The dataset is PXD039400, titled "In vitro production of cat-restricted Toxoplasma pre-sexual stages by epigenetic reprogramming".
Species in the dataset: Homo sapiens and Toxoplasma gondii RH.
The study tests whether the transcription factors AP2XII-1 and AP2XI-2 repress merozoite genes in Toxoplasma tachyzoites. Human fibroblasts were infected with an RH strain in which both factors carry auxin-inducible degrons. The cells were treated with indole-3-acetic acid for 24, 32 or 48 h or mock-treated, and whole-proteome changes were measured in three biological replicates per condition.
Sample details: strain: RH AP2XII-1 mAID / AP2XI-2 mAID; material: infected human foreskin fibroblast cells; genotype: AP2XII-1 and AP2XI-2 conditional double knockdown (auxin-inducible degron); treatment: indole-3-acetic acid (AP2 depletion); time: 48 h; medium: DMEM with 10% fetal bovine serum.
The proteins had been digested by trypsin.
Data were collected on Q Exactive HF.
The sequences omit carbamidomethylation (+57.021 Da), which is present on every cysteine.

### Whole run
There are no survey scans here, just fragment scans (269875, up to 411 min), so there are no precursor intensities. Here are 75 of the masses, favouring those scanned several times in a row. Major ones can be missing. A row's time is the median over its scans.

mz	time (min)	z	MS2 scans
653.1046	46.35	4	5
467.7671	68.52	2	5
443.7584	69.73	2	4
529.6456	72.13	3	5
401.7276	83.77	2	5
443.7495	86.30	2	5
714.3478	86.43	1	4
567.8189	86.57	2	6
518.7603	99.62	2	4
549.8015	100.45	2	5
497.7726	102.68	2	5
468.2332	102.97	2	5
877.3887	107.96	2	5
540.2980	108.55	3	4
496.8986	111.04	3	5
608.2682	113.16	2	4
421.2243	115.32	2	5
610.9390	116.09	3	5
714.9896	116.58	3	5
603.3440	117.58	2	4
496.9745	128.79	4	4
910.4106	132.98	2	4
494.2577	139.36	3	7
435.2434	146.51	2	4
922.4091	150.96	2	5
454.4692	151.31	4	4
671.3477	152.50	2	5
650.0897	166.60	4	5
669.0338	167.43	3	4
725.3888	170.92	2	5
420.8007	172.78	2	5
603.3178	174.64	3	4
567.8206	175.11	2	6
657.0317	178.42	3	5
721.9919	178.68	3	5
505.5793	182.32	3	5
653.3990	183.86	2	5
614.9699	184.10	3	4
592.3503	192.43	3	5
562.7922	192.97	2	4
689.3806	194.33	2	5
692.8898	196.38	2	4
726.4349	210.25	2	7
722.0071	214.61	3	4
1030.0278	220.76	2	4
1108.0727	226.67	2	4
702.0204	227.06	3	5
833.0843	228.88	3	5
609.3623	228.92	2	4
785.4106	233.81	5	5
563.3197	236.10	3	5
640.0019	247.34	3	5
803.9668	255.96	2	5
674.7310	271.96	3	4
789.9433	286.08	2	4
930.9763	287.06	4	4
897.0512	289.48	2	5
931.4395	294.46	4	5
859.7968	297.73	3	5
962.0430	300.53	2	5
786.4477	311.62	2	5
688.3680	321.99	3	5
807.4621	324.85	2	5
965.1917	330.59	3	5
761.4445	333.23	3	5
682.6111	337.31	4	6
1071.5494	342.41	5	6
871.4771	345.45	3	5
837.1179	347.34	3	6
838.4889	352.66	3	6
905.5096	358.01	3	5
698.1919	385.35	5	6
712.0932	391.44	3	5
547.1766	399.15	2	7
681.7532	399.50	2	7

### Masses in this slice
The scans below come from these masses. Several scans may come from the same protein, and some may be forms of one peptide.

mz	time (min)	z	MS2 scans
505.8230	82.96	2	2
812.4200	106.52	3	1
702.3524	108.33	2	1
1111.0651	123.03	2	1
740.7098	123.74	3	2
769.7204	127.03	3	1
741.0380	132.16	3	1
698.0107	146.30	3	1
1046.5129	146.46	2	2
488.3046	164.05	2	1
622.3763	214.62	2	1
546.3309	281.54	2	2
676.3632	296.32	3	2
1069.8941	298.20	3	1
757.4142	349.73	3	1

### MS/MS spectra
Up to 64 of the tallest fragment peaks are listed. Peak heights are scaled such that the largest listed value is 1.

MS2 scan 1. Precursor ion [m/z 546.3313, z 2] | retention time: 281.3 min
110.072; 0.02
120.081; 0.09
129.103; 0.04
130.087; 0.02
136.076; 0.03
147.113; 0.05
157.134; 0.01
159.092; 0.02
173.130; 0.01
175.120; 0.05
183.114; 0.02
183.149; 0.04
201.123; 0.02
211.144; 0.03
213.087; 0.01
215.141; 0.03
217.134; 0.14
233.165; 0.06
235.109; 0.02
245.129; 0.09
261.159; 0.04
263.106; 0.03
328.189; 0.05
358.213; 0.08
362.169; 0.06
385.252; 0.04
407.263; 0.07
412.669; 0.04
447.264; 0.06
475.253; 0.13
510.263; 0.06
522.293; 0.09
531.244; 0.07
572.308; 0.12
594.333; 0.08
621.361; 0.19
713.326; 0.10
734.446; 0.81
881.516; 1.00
What it could be:
1. LPFLVDFIK	very strong, 99%
Protein: ATP-dependent RNA helicase (BN1205_043730, B9QF64, Toxoplasma gondii)
Explained peaks: 120.08 -> immonium F, 129.10 -> y1-H2O, 130.09 -> y1-NH3, 147.11 -> y1, 183.15 -> a2, 211.14 -> b2, 217.13 -> int(PF-CO), 233.17 -> int(FL-CO), 245.13 -> int(PF), 261.16 -> int(FL), 328.19 -> int(LVD), 358.21 -> b3, 362.17 -> int(VDF), 407.26 -> y3, 475.25 -> int(FLVD), 522.29 -> y4, 572.31 -> int(PFLVD), 621.36 -> y5, 734.45 -> y6, 881.52 -> y7

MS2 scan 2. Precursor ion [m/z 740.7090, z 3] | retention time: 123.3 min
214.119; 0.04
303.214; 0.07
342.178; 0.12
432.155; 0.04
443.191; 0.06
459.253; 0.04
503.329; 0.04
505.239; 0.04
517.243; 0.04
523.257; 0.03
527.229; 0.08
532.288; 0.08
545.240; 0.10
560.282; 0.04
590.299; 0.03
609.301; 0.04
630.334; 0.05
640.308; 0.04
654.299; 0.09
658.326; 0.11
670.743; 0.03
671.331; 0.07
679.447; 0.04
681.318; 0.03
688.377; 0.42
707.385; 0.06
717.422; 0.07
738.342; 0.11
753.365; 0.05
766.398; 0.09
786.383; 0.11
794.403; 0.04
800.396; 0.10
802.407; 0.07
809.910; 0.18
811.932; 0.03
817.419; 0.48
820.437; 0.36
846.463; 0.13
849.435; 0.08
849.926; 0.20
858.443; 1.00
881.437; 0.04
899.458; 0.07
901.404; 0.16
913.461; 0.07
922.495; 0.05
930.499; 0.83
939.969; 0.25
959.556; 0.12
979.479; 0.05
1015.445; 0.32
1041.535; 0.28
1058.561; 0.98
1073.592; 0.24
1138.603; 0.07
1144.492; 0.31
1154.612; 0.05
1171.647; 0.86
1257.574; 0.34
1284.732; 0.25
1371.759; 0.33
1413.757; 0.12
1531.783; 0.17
What it could be:
1. VNQYPSCSLLQLEGVNDRK	very strong, 99%
Protein: 60s ribosomal protein L33-A, putative (BN1205_002620, B9PR43, Toxoplasma gondii)
Explained peaks: 214.12 -> b2, 303.21 -> y2, 342.18 -> b3, 432.16 -> int(PSCS), 505.24 -> b4, 532.29 -> y4, 545.24 -> int(PSCSL), 658.33 -> int(PSCSLL), 688.38 -> y6, 766.40 -> y13^2, 800.40 -> y7-NH3, 809.91 -> y14^2, 817.42 -> y7, 849.44 -> y15-H2O^2, 849.93 -> y15-NH3^2, 858.44 -> y15^2, 913.46 -> y8-NH3, 930.50 -> y8, 939.97 -> y16^2, 1041.54 -> y9-NH3, 1058.56 -> y9, 1154.61 -> y10-NH3, 1171.65 -> y10, 1284.73 -> y11, 1371.76 -> y12, 1531.78 -> y13

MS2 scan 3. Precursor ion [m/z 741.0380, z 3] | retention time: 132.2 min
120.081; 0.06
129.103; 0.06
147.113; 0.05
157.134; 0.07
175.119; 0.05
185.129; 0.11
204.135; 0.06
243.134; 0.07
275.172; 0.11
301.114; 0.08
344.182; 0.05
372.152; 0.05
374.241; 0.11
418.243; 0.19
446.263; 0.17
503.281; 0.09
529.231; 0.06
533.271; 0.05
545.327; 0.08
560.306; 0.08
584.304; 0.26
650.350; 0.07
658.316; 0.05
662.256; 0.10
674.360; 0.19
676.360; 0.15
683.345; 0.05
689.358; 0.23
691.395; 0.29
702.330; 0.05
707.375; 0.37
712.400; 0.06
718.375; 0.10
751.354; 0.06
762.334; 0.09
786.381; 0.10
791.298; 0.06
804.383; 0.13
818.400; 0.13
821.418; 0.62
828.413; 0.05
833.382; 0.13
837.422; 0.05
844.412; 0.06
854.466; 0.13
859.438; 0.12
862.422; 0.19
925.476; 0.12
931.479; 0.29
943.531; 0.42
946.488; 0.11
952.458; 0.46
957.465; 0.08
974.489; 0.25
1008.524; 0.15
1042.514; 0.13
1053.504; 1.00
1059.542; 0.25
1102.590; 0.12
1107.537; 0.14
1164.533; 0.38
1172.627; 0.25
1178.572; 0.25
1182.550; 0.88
Relative to scan 2, the neutral mass is about 0.99 Da heavier. Moved by the same mass: that scan's y4 to 533.27, y6 to 689.36, y7 to 818.40, y8 to 931.48, y9 to 1059.54.
What it could be:
1. VNQYPSCSLLQLEGVN[Deamidated]DRK	strong, 90%
Protein: 60s ribosomal protein L33-A, putative (BN1205_002620, B9PR43, Toxoplasma gondii)
Explained peaks: 129.10 -> y1-H2O, 147.11 -> y1, 418.24 -> y3, 533.27 -> y4, 689.36 -> y6, 818.40 -> y7, 931.48 -> y8, 1042.51 -> y9-NH3, 1059.54 -> y9, 1172.63 -> y10

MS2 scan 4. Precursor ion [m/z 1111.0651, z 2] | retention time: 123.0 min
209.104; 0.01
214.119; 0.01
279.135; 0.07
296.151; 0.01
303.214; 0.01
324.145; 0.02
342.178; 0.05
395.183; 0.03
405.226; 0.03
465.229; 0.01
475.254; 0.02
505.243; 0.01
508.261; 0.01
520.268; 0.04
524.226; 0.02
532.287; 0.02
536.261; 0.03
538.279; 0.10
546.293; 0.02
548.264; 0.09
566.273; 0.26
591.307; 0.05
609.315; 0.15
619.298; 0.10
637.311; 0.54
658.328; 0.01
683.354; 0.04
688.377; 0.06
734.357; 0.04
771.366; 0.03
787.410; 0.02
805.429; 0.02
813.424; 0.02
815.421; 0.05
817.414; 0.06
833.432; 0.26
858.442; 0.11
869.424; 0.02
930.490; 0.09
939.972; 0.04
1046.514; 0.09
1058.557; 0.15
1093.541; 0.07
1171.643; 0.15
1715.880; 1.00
What it could be:
1. VNQYPSCSLLQLEGVNDRK picked at isotope +1	very strong, 99%
Protein: 60s ribosomal protein L33-A, putative (BN1205_002620, B9PR43, Toxoplasma gondii)
Explained peaks: 214.12 -> b2, 303.21 -> y2, 342.18 -> b3, 505.24 -> b4, 532.29 -> y4, 658.33 -> int(PSCSLL), 688.38 -> y6, 817.41 -> y7, 858.44 -> y15^2, 930.49 -> y8, 939.97 -> y16^2, 1058.56 -> y9, 1171.64 -> y10, 1715.88 -> y15

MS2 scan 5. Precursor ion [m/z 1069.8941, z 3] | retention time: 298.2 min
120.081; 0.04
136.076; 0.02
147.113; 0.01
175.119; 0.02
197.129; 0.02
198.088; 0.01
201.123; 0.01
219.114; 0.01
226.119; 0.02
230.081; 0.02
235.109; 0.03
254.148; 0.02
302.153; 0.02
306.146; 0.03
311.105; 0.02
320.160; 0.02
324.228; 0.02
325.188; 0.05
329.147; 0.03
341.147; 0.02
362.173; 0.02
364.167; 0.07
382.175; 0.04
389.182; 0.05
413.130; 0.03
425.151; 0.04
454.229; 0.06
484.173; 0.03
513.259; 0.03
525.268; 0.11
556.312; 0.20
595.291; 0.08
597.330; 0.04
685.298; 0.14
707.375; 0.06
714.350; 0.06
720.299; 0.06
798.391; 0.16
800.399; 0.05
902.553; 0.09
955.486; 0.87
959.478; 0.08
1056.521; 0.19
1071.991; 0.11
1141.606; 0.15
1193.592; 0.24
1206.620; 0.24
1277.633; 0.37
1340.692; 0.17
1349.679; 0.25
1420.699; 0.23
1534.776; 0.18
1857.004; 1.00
What it could be:
1. FSFATPVQEACIPLLLAGVHTPGSSAPGASPK	strong, 90%
Protein: ATP-dependent RNA helicase (BN1205_043730, B9QF64, Toxoplasma gondii)
Explained peaks: 120.08 -> immonium F, 147.11 -> y1, 197.13 -> int(PV), 219.11 -> int(FA), 226.12 -> int(APG), 235.11 -> b2, 306.15 -> int(SFA), 320.16 -> int(FAT), 324.23 -> int(IPL), 325.19 -> int(PVQ), 329.15 -> int(QEA), 364.17 -> b3-H2O, 382.18 -> b3, 454.23 -> int(PVQE), 525.27 -> int(PVQEA), 556.31 -> y6, 685.30 -> int(PVQEAC), 955.49 -> y11, 1056.52 -> y12, 1193.59 -> y13, 1349.68 -> y15, 1420.70 -> y16, 1857.00 -> y20

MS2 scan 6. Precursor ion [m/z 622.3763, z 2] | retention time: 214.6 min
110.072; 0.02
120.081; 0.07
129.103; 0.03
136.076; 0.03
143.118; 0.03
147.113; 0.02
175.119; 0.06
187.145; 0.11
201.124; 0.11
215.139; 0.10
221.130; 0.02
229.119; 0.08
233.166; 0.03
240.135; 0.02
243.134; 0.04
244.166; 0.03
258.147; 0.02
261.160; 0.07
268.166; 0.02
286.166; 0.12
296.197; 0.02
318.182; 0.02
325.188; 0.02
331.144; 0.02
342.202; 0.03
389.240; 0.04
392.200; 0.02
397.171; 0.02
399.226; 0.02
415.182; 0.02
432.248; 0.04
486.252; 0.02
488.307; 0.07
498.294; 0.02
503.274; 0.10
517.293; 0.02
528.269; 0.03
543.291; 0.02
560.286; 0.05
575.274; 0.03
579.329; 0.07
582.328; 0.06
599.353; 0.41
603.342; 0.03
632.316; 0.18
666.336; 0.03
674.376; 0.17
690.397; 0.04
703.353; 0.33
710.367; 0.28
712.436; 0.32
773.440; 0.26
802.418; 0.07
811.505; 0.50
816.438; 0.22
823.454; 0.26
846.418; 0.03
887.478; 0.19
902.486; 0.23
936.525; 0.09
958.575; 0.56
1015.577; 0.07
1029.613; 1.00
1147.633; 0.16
What it could be:
1. TLAFVLPVVER	very strong, 99%
Protein: ATP-dependent RNA helicase (BN1205_043730, B9QF64, Toxoplasma gondii)
Explained peaks: 120.08 -> immonium F, 175.12 -> y1, 187.15 -> a2, 201.12 -> int(VE-CO), 215.14 -> b2, 229.12 -> int(VE), 268.17 -> b3-H2O, 296.20 -> int(PVV), 318.18 -> int(AFV), 582.33 -> y5-NH3, 599.35 -> y5, 712.44 -> y6, 811.51 -> y7, 958.58 -> y8, 1029.61 -> y9
Further peaks fit a co-eluting peptide: AVCMLSNTTAIAEAWAR (3+, m/z 622.31): 331.14 -> b3, 503.27 -> y4, 575.27 -> b5, 632.32 -> y5, 703.35 -> y6, 816.44 -> y7, 887.48 -> y8

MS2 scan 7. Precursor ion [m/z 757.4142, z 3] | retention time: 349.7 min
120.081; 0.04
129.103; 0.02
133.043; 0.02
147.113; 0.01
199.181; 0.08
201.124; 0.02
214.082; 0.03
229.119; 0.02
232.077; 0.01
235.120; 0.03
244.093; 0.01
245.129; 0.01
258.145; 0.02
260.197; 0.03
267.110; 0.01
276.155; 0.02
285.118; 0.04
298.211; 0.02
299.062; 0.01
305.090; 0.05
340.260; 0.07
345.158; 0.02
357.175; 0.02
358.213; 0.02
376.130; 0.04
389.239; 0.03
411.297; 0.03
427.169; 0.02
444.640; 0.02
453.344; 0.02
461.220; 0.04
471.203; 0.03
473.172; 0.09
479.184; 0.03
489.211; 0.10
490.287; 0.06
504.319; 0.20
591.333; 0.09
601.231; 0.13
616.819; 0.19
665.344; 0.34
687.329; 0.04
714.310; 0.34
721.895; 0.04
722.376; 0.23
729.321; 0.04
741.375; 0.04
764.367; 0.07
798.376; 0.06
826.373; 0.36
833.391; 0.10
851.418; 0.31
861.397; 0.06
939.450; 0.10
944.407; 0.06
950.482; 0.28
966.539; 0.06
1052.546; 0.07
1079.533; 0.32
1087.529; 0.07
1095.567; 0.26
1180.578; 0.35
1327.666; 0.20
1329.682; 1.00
What it could be:
1. SGCALLLLLPHEDAYLPFLK	very strong, 99%
Protein: ATP-dependent RNA helicase (BN1205_043730, B9QF64, Toxoplasma gondii)
Explained peaks: 120.08 -> immonium F, 129.10 -> y1-H2O, 133.04 -> immonium C(cam), 147.11 -> y1, 260.20 -> y2, 298.21 -> int(ALL), 305.09 -> b3, 340.26 -> int(LLL), 345.16 -> int(CAL), 358.21 -> int(LPF), 376.13 -> b4, 411.30 -> int(ALLL), 453.34 -> int(LLLL), 461.22 -> a5, 471.20 -> b5-H2O, 489.21 -> b5, 504.32 -> y4, 616.82 -> y10^2, 665.34 -> y11^2, 721.90 -> y12^2, 966.54 -> y8, 1095.57 -> y9, 1329.68 -> y11
Further peaks fit a co-eluting peptide: LIPEMDQIFTEVEMTTLEK (3+, m/z 756.38): 276.16 -> y2, 389.24 -> y3, 490.29 -> y4, 591.33 -> y5, 722.38 -> y6, 851.42 -> y7, 950.48 -> y8, 1079.53 -> y9, 1180.58 -> y10

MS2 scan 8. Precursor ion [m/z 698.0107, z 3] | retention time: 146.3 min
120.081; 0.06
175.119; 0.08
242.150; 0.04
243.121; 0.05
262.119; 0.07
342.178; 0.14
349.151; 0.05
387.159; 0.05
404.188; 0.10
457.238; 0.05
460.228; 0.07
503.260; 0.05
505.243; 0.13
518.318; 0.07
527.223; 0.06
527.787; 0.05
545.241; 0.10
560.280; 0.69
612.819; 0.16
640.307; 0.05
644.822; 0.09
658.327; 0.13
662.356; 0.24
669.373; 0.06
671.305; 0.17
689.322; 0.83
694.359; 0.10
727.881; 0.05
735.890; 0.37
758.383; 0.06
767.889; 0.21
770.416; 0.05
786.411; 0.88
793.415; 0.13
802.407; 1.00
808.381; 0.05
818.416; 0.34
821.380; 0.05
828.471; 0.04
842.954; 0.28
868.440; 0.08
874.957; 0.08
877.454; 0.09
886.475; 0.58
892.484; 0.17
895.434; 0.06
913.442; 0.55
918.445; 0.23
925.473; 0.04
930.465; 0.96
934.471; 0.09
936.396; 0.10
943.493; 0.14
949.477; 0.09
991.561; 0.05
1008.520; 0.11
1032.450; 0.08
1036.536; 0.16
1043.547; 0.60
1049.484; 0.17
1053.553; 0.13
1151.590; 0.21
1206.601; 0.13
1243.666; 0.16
Relative to scan 2, this peptide measures about 128.09 Da lighter. Recurring here: that scan's b3 and b4. Shifted by that mass: scan 2's y2 to 175.12 (y1 here), y4 to 404.19 (y3 here), y6 to 560.28 (y5 here), y8 to 802.41 (y7 here), y9 to 930.47 (y8 here).
What it could be:
1. VNQYPSCSLLQLEGVNDR	very strong, 99%
Protein: 60s ribosomal protein L33-A, putative (BN1205_002620, B9PR43, Toxoplasma gondii)
Explained peaks: 175.12 -> y1, 242.15 -> int(LQ), 342.18 -> b3, 387.16 -> y3-NH3, 404.19 -> y3, 503.26 -> y4, 505.24 -> b4, 545.24 -> int(PSCSL), 560.28 -> y5, 658.33 -> int(PSCSLL), 689.32 -> b6, 802.41 -> y7, 913.44 -> y8-NH3, 930.47 -> y8, 936.40 -> b8, 1032.45 -> b9-NH3, 1043.55 -> y9, 1049.48 -> b9, 1243.67 -> y11

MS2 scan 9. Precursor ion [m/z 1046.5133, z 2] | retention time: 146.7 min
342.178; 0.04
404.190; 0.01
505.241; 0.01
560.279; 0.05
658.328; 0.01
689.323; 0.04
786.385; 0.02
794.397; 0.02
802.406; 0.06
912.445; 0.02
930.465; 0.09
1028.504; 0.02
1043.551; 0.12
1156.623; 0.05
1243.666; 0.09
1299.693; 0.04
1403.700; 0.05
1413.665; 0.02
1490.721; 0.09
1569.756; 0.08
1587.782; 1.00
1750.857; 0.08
The same neutral mass as scan 8, at another charge and at about the same time. Shared peaks include that scan's b4, b6, y3, y5, y7, y8, y9 and y11.
What it could be:
1. VNQYPSCSLLQLEGVNDR	very strong, 99%
Protein: 60s ribosomal protein L33-A, putative (BN1205_002620, B9PR43, Toxoplasma gondii)
Explained peaks: 342.18 -> b3, 404.19 -> y3, 505.24 -> b4, 560.28 -> y5, 658.33 -> int(PSCSLL), 689.32 -> b6, 794.40 -> y14^2, 802.41 -> y7, 930.47 -> y8, 1043.55 -> y9, 1156.62 -> y10, 1243.67 -> y11, 1403.70 -> b12, 1490.72 -> y13, 1587.78 -> y14, 1750.86 -> y15

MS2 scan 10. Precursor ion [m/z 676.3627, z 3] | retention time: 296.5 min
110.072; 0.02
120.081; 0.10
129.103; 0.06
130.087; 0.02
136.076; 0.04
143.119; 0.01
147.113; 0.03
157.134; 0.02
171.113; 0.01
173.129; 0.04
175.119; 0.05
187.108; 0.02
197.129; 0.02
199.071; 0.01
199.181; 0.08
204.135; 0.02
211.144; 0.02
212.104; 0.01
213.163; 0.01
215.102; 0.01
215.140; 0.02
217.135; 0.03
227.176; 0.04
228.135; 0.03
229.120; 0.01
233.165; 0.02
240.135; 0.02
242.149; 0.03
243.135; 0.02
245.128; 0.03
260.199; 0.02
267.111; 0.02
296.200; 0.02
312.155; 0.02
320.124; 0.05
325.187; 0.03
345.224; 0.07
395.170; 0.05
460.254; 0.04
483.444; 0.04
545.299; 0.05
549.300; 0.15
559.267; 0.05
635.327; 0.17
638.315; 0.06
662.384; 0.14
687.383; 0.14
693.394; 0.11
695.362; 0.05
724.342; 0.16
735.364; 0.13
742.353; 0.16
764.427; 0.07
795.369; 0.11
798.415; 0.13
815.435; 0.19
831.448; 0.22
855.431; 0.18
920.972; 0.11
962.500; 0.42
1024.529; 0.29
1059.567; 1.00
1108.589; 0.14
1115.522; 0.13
What it could be:
1. EHQLSFLLPFQNLDLGR	very strong, 99%
Protein: ATP-dependent RNA helicase (BN1205_043730, B9QF64, Toxoplasma gondii)
Explained peaks: 110.07 -> immonium H, 120.08 -> immonium F, 143.12 -> int(LG-CO), 171.11 -> int(LG), 175.12 -> y1, 199.18 -> int(LL-CO), 211.14 -> int(LP), 217.14 -> int(PF-CO), 227.18 -> int(LL), 228.14 -> int(NL), 229.12 -> int(LD), 242.15 -> int(QL), 245.13 -> int(PF), 267.11 -> b2, 345.22 -> y3, 395.17 -> b3, 460.25 -> y4, 687.38 -> y6, 724.34 -> b6-H2O, 742.35 -> b6, 798.42 -> y7-NH3, 815.44 -> y7, 855.43 -> b7, 962.50 -> y8, 1059.57 -> y9

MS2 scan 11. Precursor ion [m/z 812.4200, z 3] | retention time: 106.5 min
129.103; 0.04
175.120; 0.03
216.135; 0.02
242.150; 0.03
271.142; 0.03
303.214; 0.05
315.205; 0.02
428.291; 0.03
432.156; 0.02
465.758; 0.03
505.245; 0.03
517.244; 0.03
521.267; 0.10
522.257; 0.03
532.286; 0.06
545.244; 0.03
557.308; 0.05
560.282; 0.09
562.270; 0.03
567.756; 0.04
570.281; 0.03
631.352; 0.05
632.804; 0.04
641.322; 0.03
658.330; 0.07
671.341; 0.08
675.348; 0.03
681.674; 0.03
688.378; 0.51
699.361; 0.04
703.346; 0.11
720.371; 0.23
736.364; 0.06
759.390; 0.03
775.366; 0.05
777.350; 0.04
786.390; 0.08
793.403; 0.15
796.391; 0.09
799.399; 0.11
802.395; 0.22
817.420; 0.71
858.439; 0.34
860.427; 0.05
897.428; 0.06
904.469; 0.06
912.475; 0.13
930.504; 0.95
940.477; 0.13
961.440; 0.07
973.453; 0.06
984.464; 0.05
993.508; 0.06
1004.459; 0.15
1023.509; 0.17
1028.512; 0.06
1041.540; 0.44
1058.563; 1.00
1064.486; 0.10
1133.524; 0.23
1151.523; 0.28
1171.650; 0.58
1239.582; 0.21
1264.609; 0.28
Compared with scan 2, the neutral mass is about 215.13 Da heavier. The peaks in common include scan 2's y2, y4, y6, y8, y9, y10 and y15^2. Moved by the same mass: that scan's b3 to 557.31 (b5 here), b4 to 720.37 (b6 here).
What it could be:
1. SKVNQYPSCSLLQLEGVNDRK	very strong, 99%
Protein: 60s ribosomal protein L33-A, putative (BN1205_002620, B9PR43, Toxoplasma gondii)
Explained peaks: 129.10 -> y1-H2O, 216.14 -> b2, 242.15 -> int(LQ), 271.14 -> int(GVN), 303.21 -> y2, 315.21 -> b3, 432.16 -> int(PSCS), 465.76 -> y8^2, 505.25 -> int(VNQY), 521.27 -> y9-NH3^2, 532.29 -> y4, 545.24 -> int(PSCSL), 557.31 -> b5, 567.76 -> b10-NH3^2, 631.35 -> y5, 632.80 -> b11^2, 658.33 -> int(PSCSLL), 671.34 -> y6-NH3, 688.38 -> y6, 703.35 -> b6-NH3, 720.37 -> b6, 817.42 -> b7, 858.44 -> y15^2, 904.47 -> b8, 930.50 -> y8, 1041.54 -> y9-NH3, 1058.56 -> y9, 1064.49 -> b9, 1133.52 -> b10-H2O, 1151.52 -> b10, 1171.65 -> y10, 1264.61 -> b11

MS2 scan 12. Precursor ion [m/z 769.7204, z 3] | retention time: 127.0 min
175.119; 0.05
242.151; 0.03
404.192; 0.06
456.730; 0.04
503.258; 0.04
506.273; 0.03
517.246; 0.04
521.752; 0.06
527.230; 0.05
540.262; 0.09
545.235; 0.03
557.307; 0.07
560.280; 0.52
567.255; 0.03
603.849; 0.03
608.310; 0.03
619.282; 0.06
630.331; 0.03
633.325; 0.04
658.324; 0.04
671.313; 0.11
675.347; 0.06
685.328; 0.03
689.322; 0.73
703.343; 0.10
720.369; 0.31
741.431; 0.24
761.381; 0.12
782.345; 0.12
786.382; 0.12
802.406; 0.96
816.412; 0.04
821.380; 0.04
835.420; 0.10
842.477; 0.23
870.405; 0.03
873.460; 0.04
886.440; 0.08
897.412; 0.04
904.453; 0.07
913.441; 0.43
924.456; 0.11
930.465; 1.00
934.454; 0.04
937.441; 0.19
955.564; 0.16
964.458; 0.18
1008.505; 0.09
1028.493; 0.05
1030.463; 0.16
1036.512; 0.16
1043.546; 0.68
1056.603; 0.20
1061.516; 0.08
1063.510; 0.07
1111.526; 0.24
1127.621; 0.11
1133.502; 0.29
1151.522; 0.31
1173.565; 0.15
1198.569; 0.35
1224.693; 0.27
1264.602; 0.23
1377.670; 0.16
Compared with scan 11, this peptide measures about 128.10 Da lighter. Recurring here: scan 11's b5, b6, b8, b10 and b11. Shifted by that mass: scan 11's y2 to 175.12 (y1 here), y4 to 404.19 (y3 here), y5 to 503.26 (y4 here), y6 to 560.28 (y5 here), y8 to 802.41 (y7 here).
What it could be:
1. SKVNQYPSCSLLQLEGVNDR	very strong, 99%
Protein: 60s ribosomal protein L33-A, putative (BN1205_002620, B9PR43, Toxoplasma gondii)
Explained peaks: 175.12 -> y1, 242.15 -> int(LQ), 404.19 -> y3, 456.73 -> y8-H2O^2, 503.26 -> y4, 557.31 -> b5, 560.28 -> y5, 567.26 -> b10-H2O^2, 658.32 -> int(PSCSLL), 671.31 -> y6-H2O, 689.32 -> y6, 703.34 -> b6-NH3, 720.37 -> b6, 802.41 -> y7, 886.44 -> b8-H2O, 904.45 -> b8, 913.44 -> y8-NH3, 930.47 -> y8, 1043.55 -> y9, 1133.50 -> b10-H2O, 1151.52 -> b10, 1264.60 -> b11

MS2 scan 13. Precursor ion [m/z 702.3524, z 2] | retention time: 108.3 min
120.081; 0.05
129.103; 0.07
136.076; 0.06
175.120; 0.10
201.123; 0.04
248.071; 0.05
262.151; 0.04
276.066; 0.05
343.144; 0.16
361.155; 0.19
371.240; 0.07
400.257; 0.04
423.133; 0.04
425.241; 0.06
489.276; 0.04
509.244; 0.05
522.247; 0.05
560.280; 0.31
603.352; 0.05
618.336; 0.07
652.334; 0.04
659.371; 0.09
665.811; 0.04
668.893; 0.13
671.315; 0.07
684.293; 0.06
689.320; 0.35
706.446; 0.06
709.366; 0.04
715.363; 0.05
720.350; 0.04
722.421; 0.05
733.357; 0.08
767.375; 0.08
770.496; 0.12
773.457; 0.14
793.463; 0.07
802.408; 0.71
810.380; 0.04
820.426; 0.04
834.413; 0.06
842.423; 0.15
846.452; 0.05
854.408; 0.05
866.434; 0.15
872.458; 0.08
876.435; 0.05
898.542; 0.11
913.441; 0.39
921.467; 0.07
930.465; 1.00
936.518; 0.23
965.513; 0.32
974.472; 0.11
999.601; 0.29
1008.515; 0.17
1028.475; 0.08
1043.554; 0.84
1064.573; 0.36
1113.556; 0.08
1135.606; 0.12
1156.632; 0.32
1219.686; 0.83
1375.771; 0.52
Compared with scan 8, this peptide measures about 688.32 Da lighter. Shared peaks include scan 8's y1, y5, y7, y8 and y9. Moved by the same mass: that scan's b8 to 248.07 (b2 here), b9 to 361.16 (b3 here).
What it could be:
1. CSLLQLEGVNDR	very strong, 99%
Protein: 60s ribosomal protein L33-A, putative (BN1205_002620, B9PR43, Toxoplasma gondii)
Explained peaks: 175.12 -> y1, 201.12 -> int(SL), 248.07 -> b2, 343.14 -> b3-H2O, 361.16 -> b3, 560.28 -> y5, 671.32 -> y6-H2O, 689.32 -> y6, 802.41 -> y7, 913.44 -> y8-NH3, 930.47 -> y8, 1043.55 -> y9, 1156.63 -> y10

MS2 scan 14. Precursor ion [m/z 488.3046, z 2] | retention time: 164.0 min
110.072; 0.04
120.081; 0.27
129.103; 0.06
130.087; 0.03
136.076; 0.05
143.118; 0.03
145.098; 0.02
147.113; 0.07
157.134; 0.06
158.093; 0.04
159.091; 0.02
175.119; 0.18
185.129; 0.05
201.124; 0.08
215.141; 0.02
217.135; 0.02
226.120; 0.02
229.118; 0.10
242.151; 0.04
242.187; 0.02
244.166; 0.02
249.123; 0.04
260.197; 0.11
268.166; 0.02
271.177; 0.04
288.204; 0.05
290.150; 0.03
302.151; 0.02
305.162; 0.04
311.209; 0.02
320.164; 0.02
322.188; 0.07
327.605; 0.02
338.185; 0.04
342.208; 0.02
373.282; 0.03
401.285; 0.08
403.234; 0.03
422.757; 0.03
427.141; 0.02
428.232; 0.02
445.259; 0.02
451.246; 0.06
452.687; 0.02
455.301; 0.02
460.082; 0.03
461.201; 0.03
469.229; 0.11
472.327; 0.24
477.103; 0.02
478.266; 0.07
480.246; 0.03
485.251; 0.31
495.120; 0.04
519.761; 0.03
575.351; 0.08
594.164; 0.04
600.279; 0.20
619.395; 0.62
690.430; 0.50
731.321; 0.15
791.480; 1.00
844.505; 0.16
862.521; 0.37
What it could be:
1. LATAFALLR	very strong, 99%
Protein: ATP-dependent RNA helicase (BN1205_043730, B9QF64, Toxoplasma gondii)
Explained peaks: 120.08 -> immonium F, 157.13 -> a2, 158.09 -> y1-NH3, 175.12 -> y1, 185.13 -> b2, 268.17 -> b3-H2O, 271.18 -> y2-NH3, 288.20 -> y2, 290.15 -> int(AFA), 401.29 -> y3, 403.23 -> int(AFAL), 422.76 -> y8-H2O^2, 455.30 -> y4-NH3, 472.33 -> y4, 619.40 -> y5, 690.43 -> y6, 791.48 -> y7, 844.51 -> y8-H2O, 862.52 -> y8

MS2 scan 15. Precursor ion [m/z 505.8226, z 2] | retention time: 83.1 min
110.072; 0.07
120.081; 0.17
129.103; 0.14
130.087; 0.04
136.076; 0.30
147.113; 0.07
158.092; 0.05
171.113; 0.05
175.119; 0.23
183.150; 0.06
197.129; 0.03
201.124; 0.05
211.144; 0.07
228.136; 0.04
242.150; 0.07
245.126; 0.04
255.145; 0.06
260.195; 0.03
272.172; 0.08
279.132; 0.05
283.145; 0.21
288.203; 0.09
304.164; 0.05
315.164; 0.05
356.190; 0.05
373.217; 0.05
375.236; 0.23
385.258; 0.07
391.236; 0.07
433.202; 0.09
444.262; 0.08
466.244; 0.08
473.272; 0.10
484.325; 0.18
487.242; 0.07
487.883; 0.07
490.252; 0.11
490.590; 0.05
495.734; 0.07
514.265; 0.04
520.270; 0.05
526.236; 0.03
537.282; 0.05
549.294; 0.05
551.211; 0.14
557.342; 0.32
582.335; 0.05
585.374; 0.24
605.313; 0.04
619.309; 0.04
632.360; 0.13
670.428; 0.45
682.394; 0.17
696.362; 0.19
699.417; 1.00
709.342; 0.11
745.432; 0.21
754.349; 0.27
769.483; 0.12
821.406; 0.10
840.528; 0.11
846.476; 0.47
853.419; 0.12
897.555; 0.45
What it could be:
1. IGAVLLAPTR	very strong, 98%
Protein: ATP-dependent RNA helicase (BN1205_043730, B9QF64, Toxoplasma gondii)
Explained peaks: 158.09 -> y1-NH3, 171.11 -> b2, 175.12 -> y1, 228.14 -> int(GAV), 242.15 -> b3, 356.19 -> y3-NH3, 373.22 -> y3, 385.26 -> y7^2, 444.26 -> y4, 557.34 -> y5, 670.43 -> y6, 769.48 -> y7, 840.53 -> y8, 897.56 -> y9

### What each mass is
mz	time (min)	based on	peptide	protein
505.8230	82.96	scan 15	IGAVLLAPTR	ATP-dependent RNA helicase (B9QF64)
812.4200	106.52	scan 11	SKVNQYPSCSLLQLEGVNDRK	60s ribosomal protein L33-A, putative (B9PR43)
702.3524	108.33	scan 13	CSLLQLEGVNDR	60s ribosomal protein L33-A, putative (B9PR43)
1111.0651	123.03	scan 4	VNQYPSCSLLQLEGVNDRK picked at isotope +1	60s ribosomal protein L33-A, putative (B9PR43)
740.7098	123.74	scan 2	VNQYPSCSLLQLEGVNDRK	60s ribosomal protein L33-A, putative (B9PR43)
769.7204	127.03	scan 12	SKVNQYPSCSLLQLEGVNDR	60s ribosomal protein L33-A, putative (B9PR43)
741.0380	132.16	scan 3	VNQYPSCSLLQLEGVN[Deamidated]DRK	60s ribosomal protein L33-A, putative (B9PR43)
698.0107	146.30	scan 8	VNQYPSCSLLQLEGVNDR	60s ribosomal protein L33-A, putative (B9PR43)
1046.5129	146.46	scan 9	VNQYPSCSLLQLEGVNDR	60s ribosomal protein L33-A, putative (B9PR43)
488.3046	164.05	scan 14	LATAFALLR	ATP-dependent RNA helicase (B9QF64)
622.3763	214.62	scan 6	TLAFVLPVVER	ATP-dependent RNA helicase (B9QF64)
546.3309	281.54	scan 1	LPFLVDFIK	ATP-dependent RNA helicase (B9QF64)
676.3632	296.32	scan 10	EHQLSFLLPFQNLDLGR	ATP-dependent RNA helicase (B9QF64)
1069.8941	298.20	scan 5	FSFATPVQEACIPLLLAGVHTPGSSAPGASPK	ATP-dependent RNA helicase (B9QF64)
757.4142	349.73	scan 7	SGCALLLLLPHEDAYLPFLK	ATP-dependent RNA helicase (B9QF64)

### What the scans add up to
- Scans 1, 5, 6, 7, 10, 14 and 15: 7 peptides of ATP-dependent RNA helicase (BN1205_043730, B9QF64, Toxoplasma gondii). These scans cover residues 127-158, 176-186, 306-315, 581-589, 730-749 and 801-826 of its 1076 residues.
- Scans 2, 3, 4, 8, 9, 11, 12 and 13: 5 peptides of 60s ribosomal protein L33-A, putative (BN1205_002620, B9PR43, Toxoplasma gondii). These scans cover residues 24-44 of its 112 residues.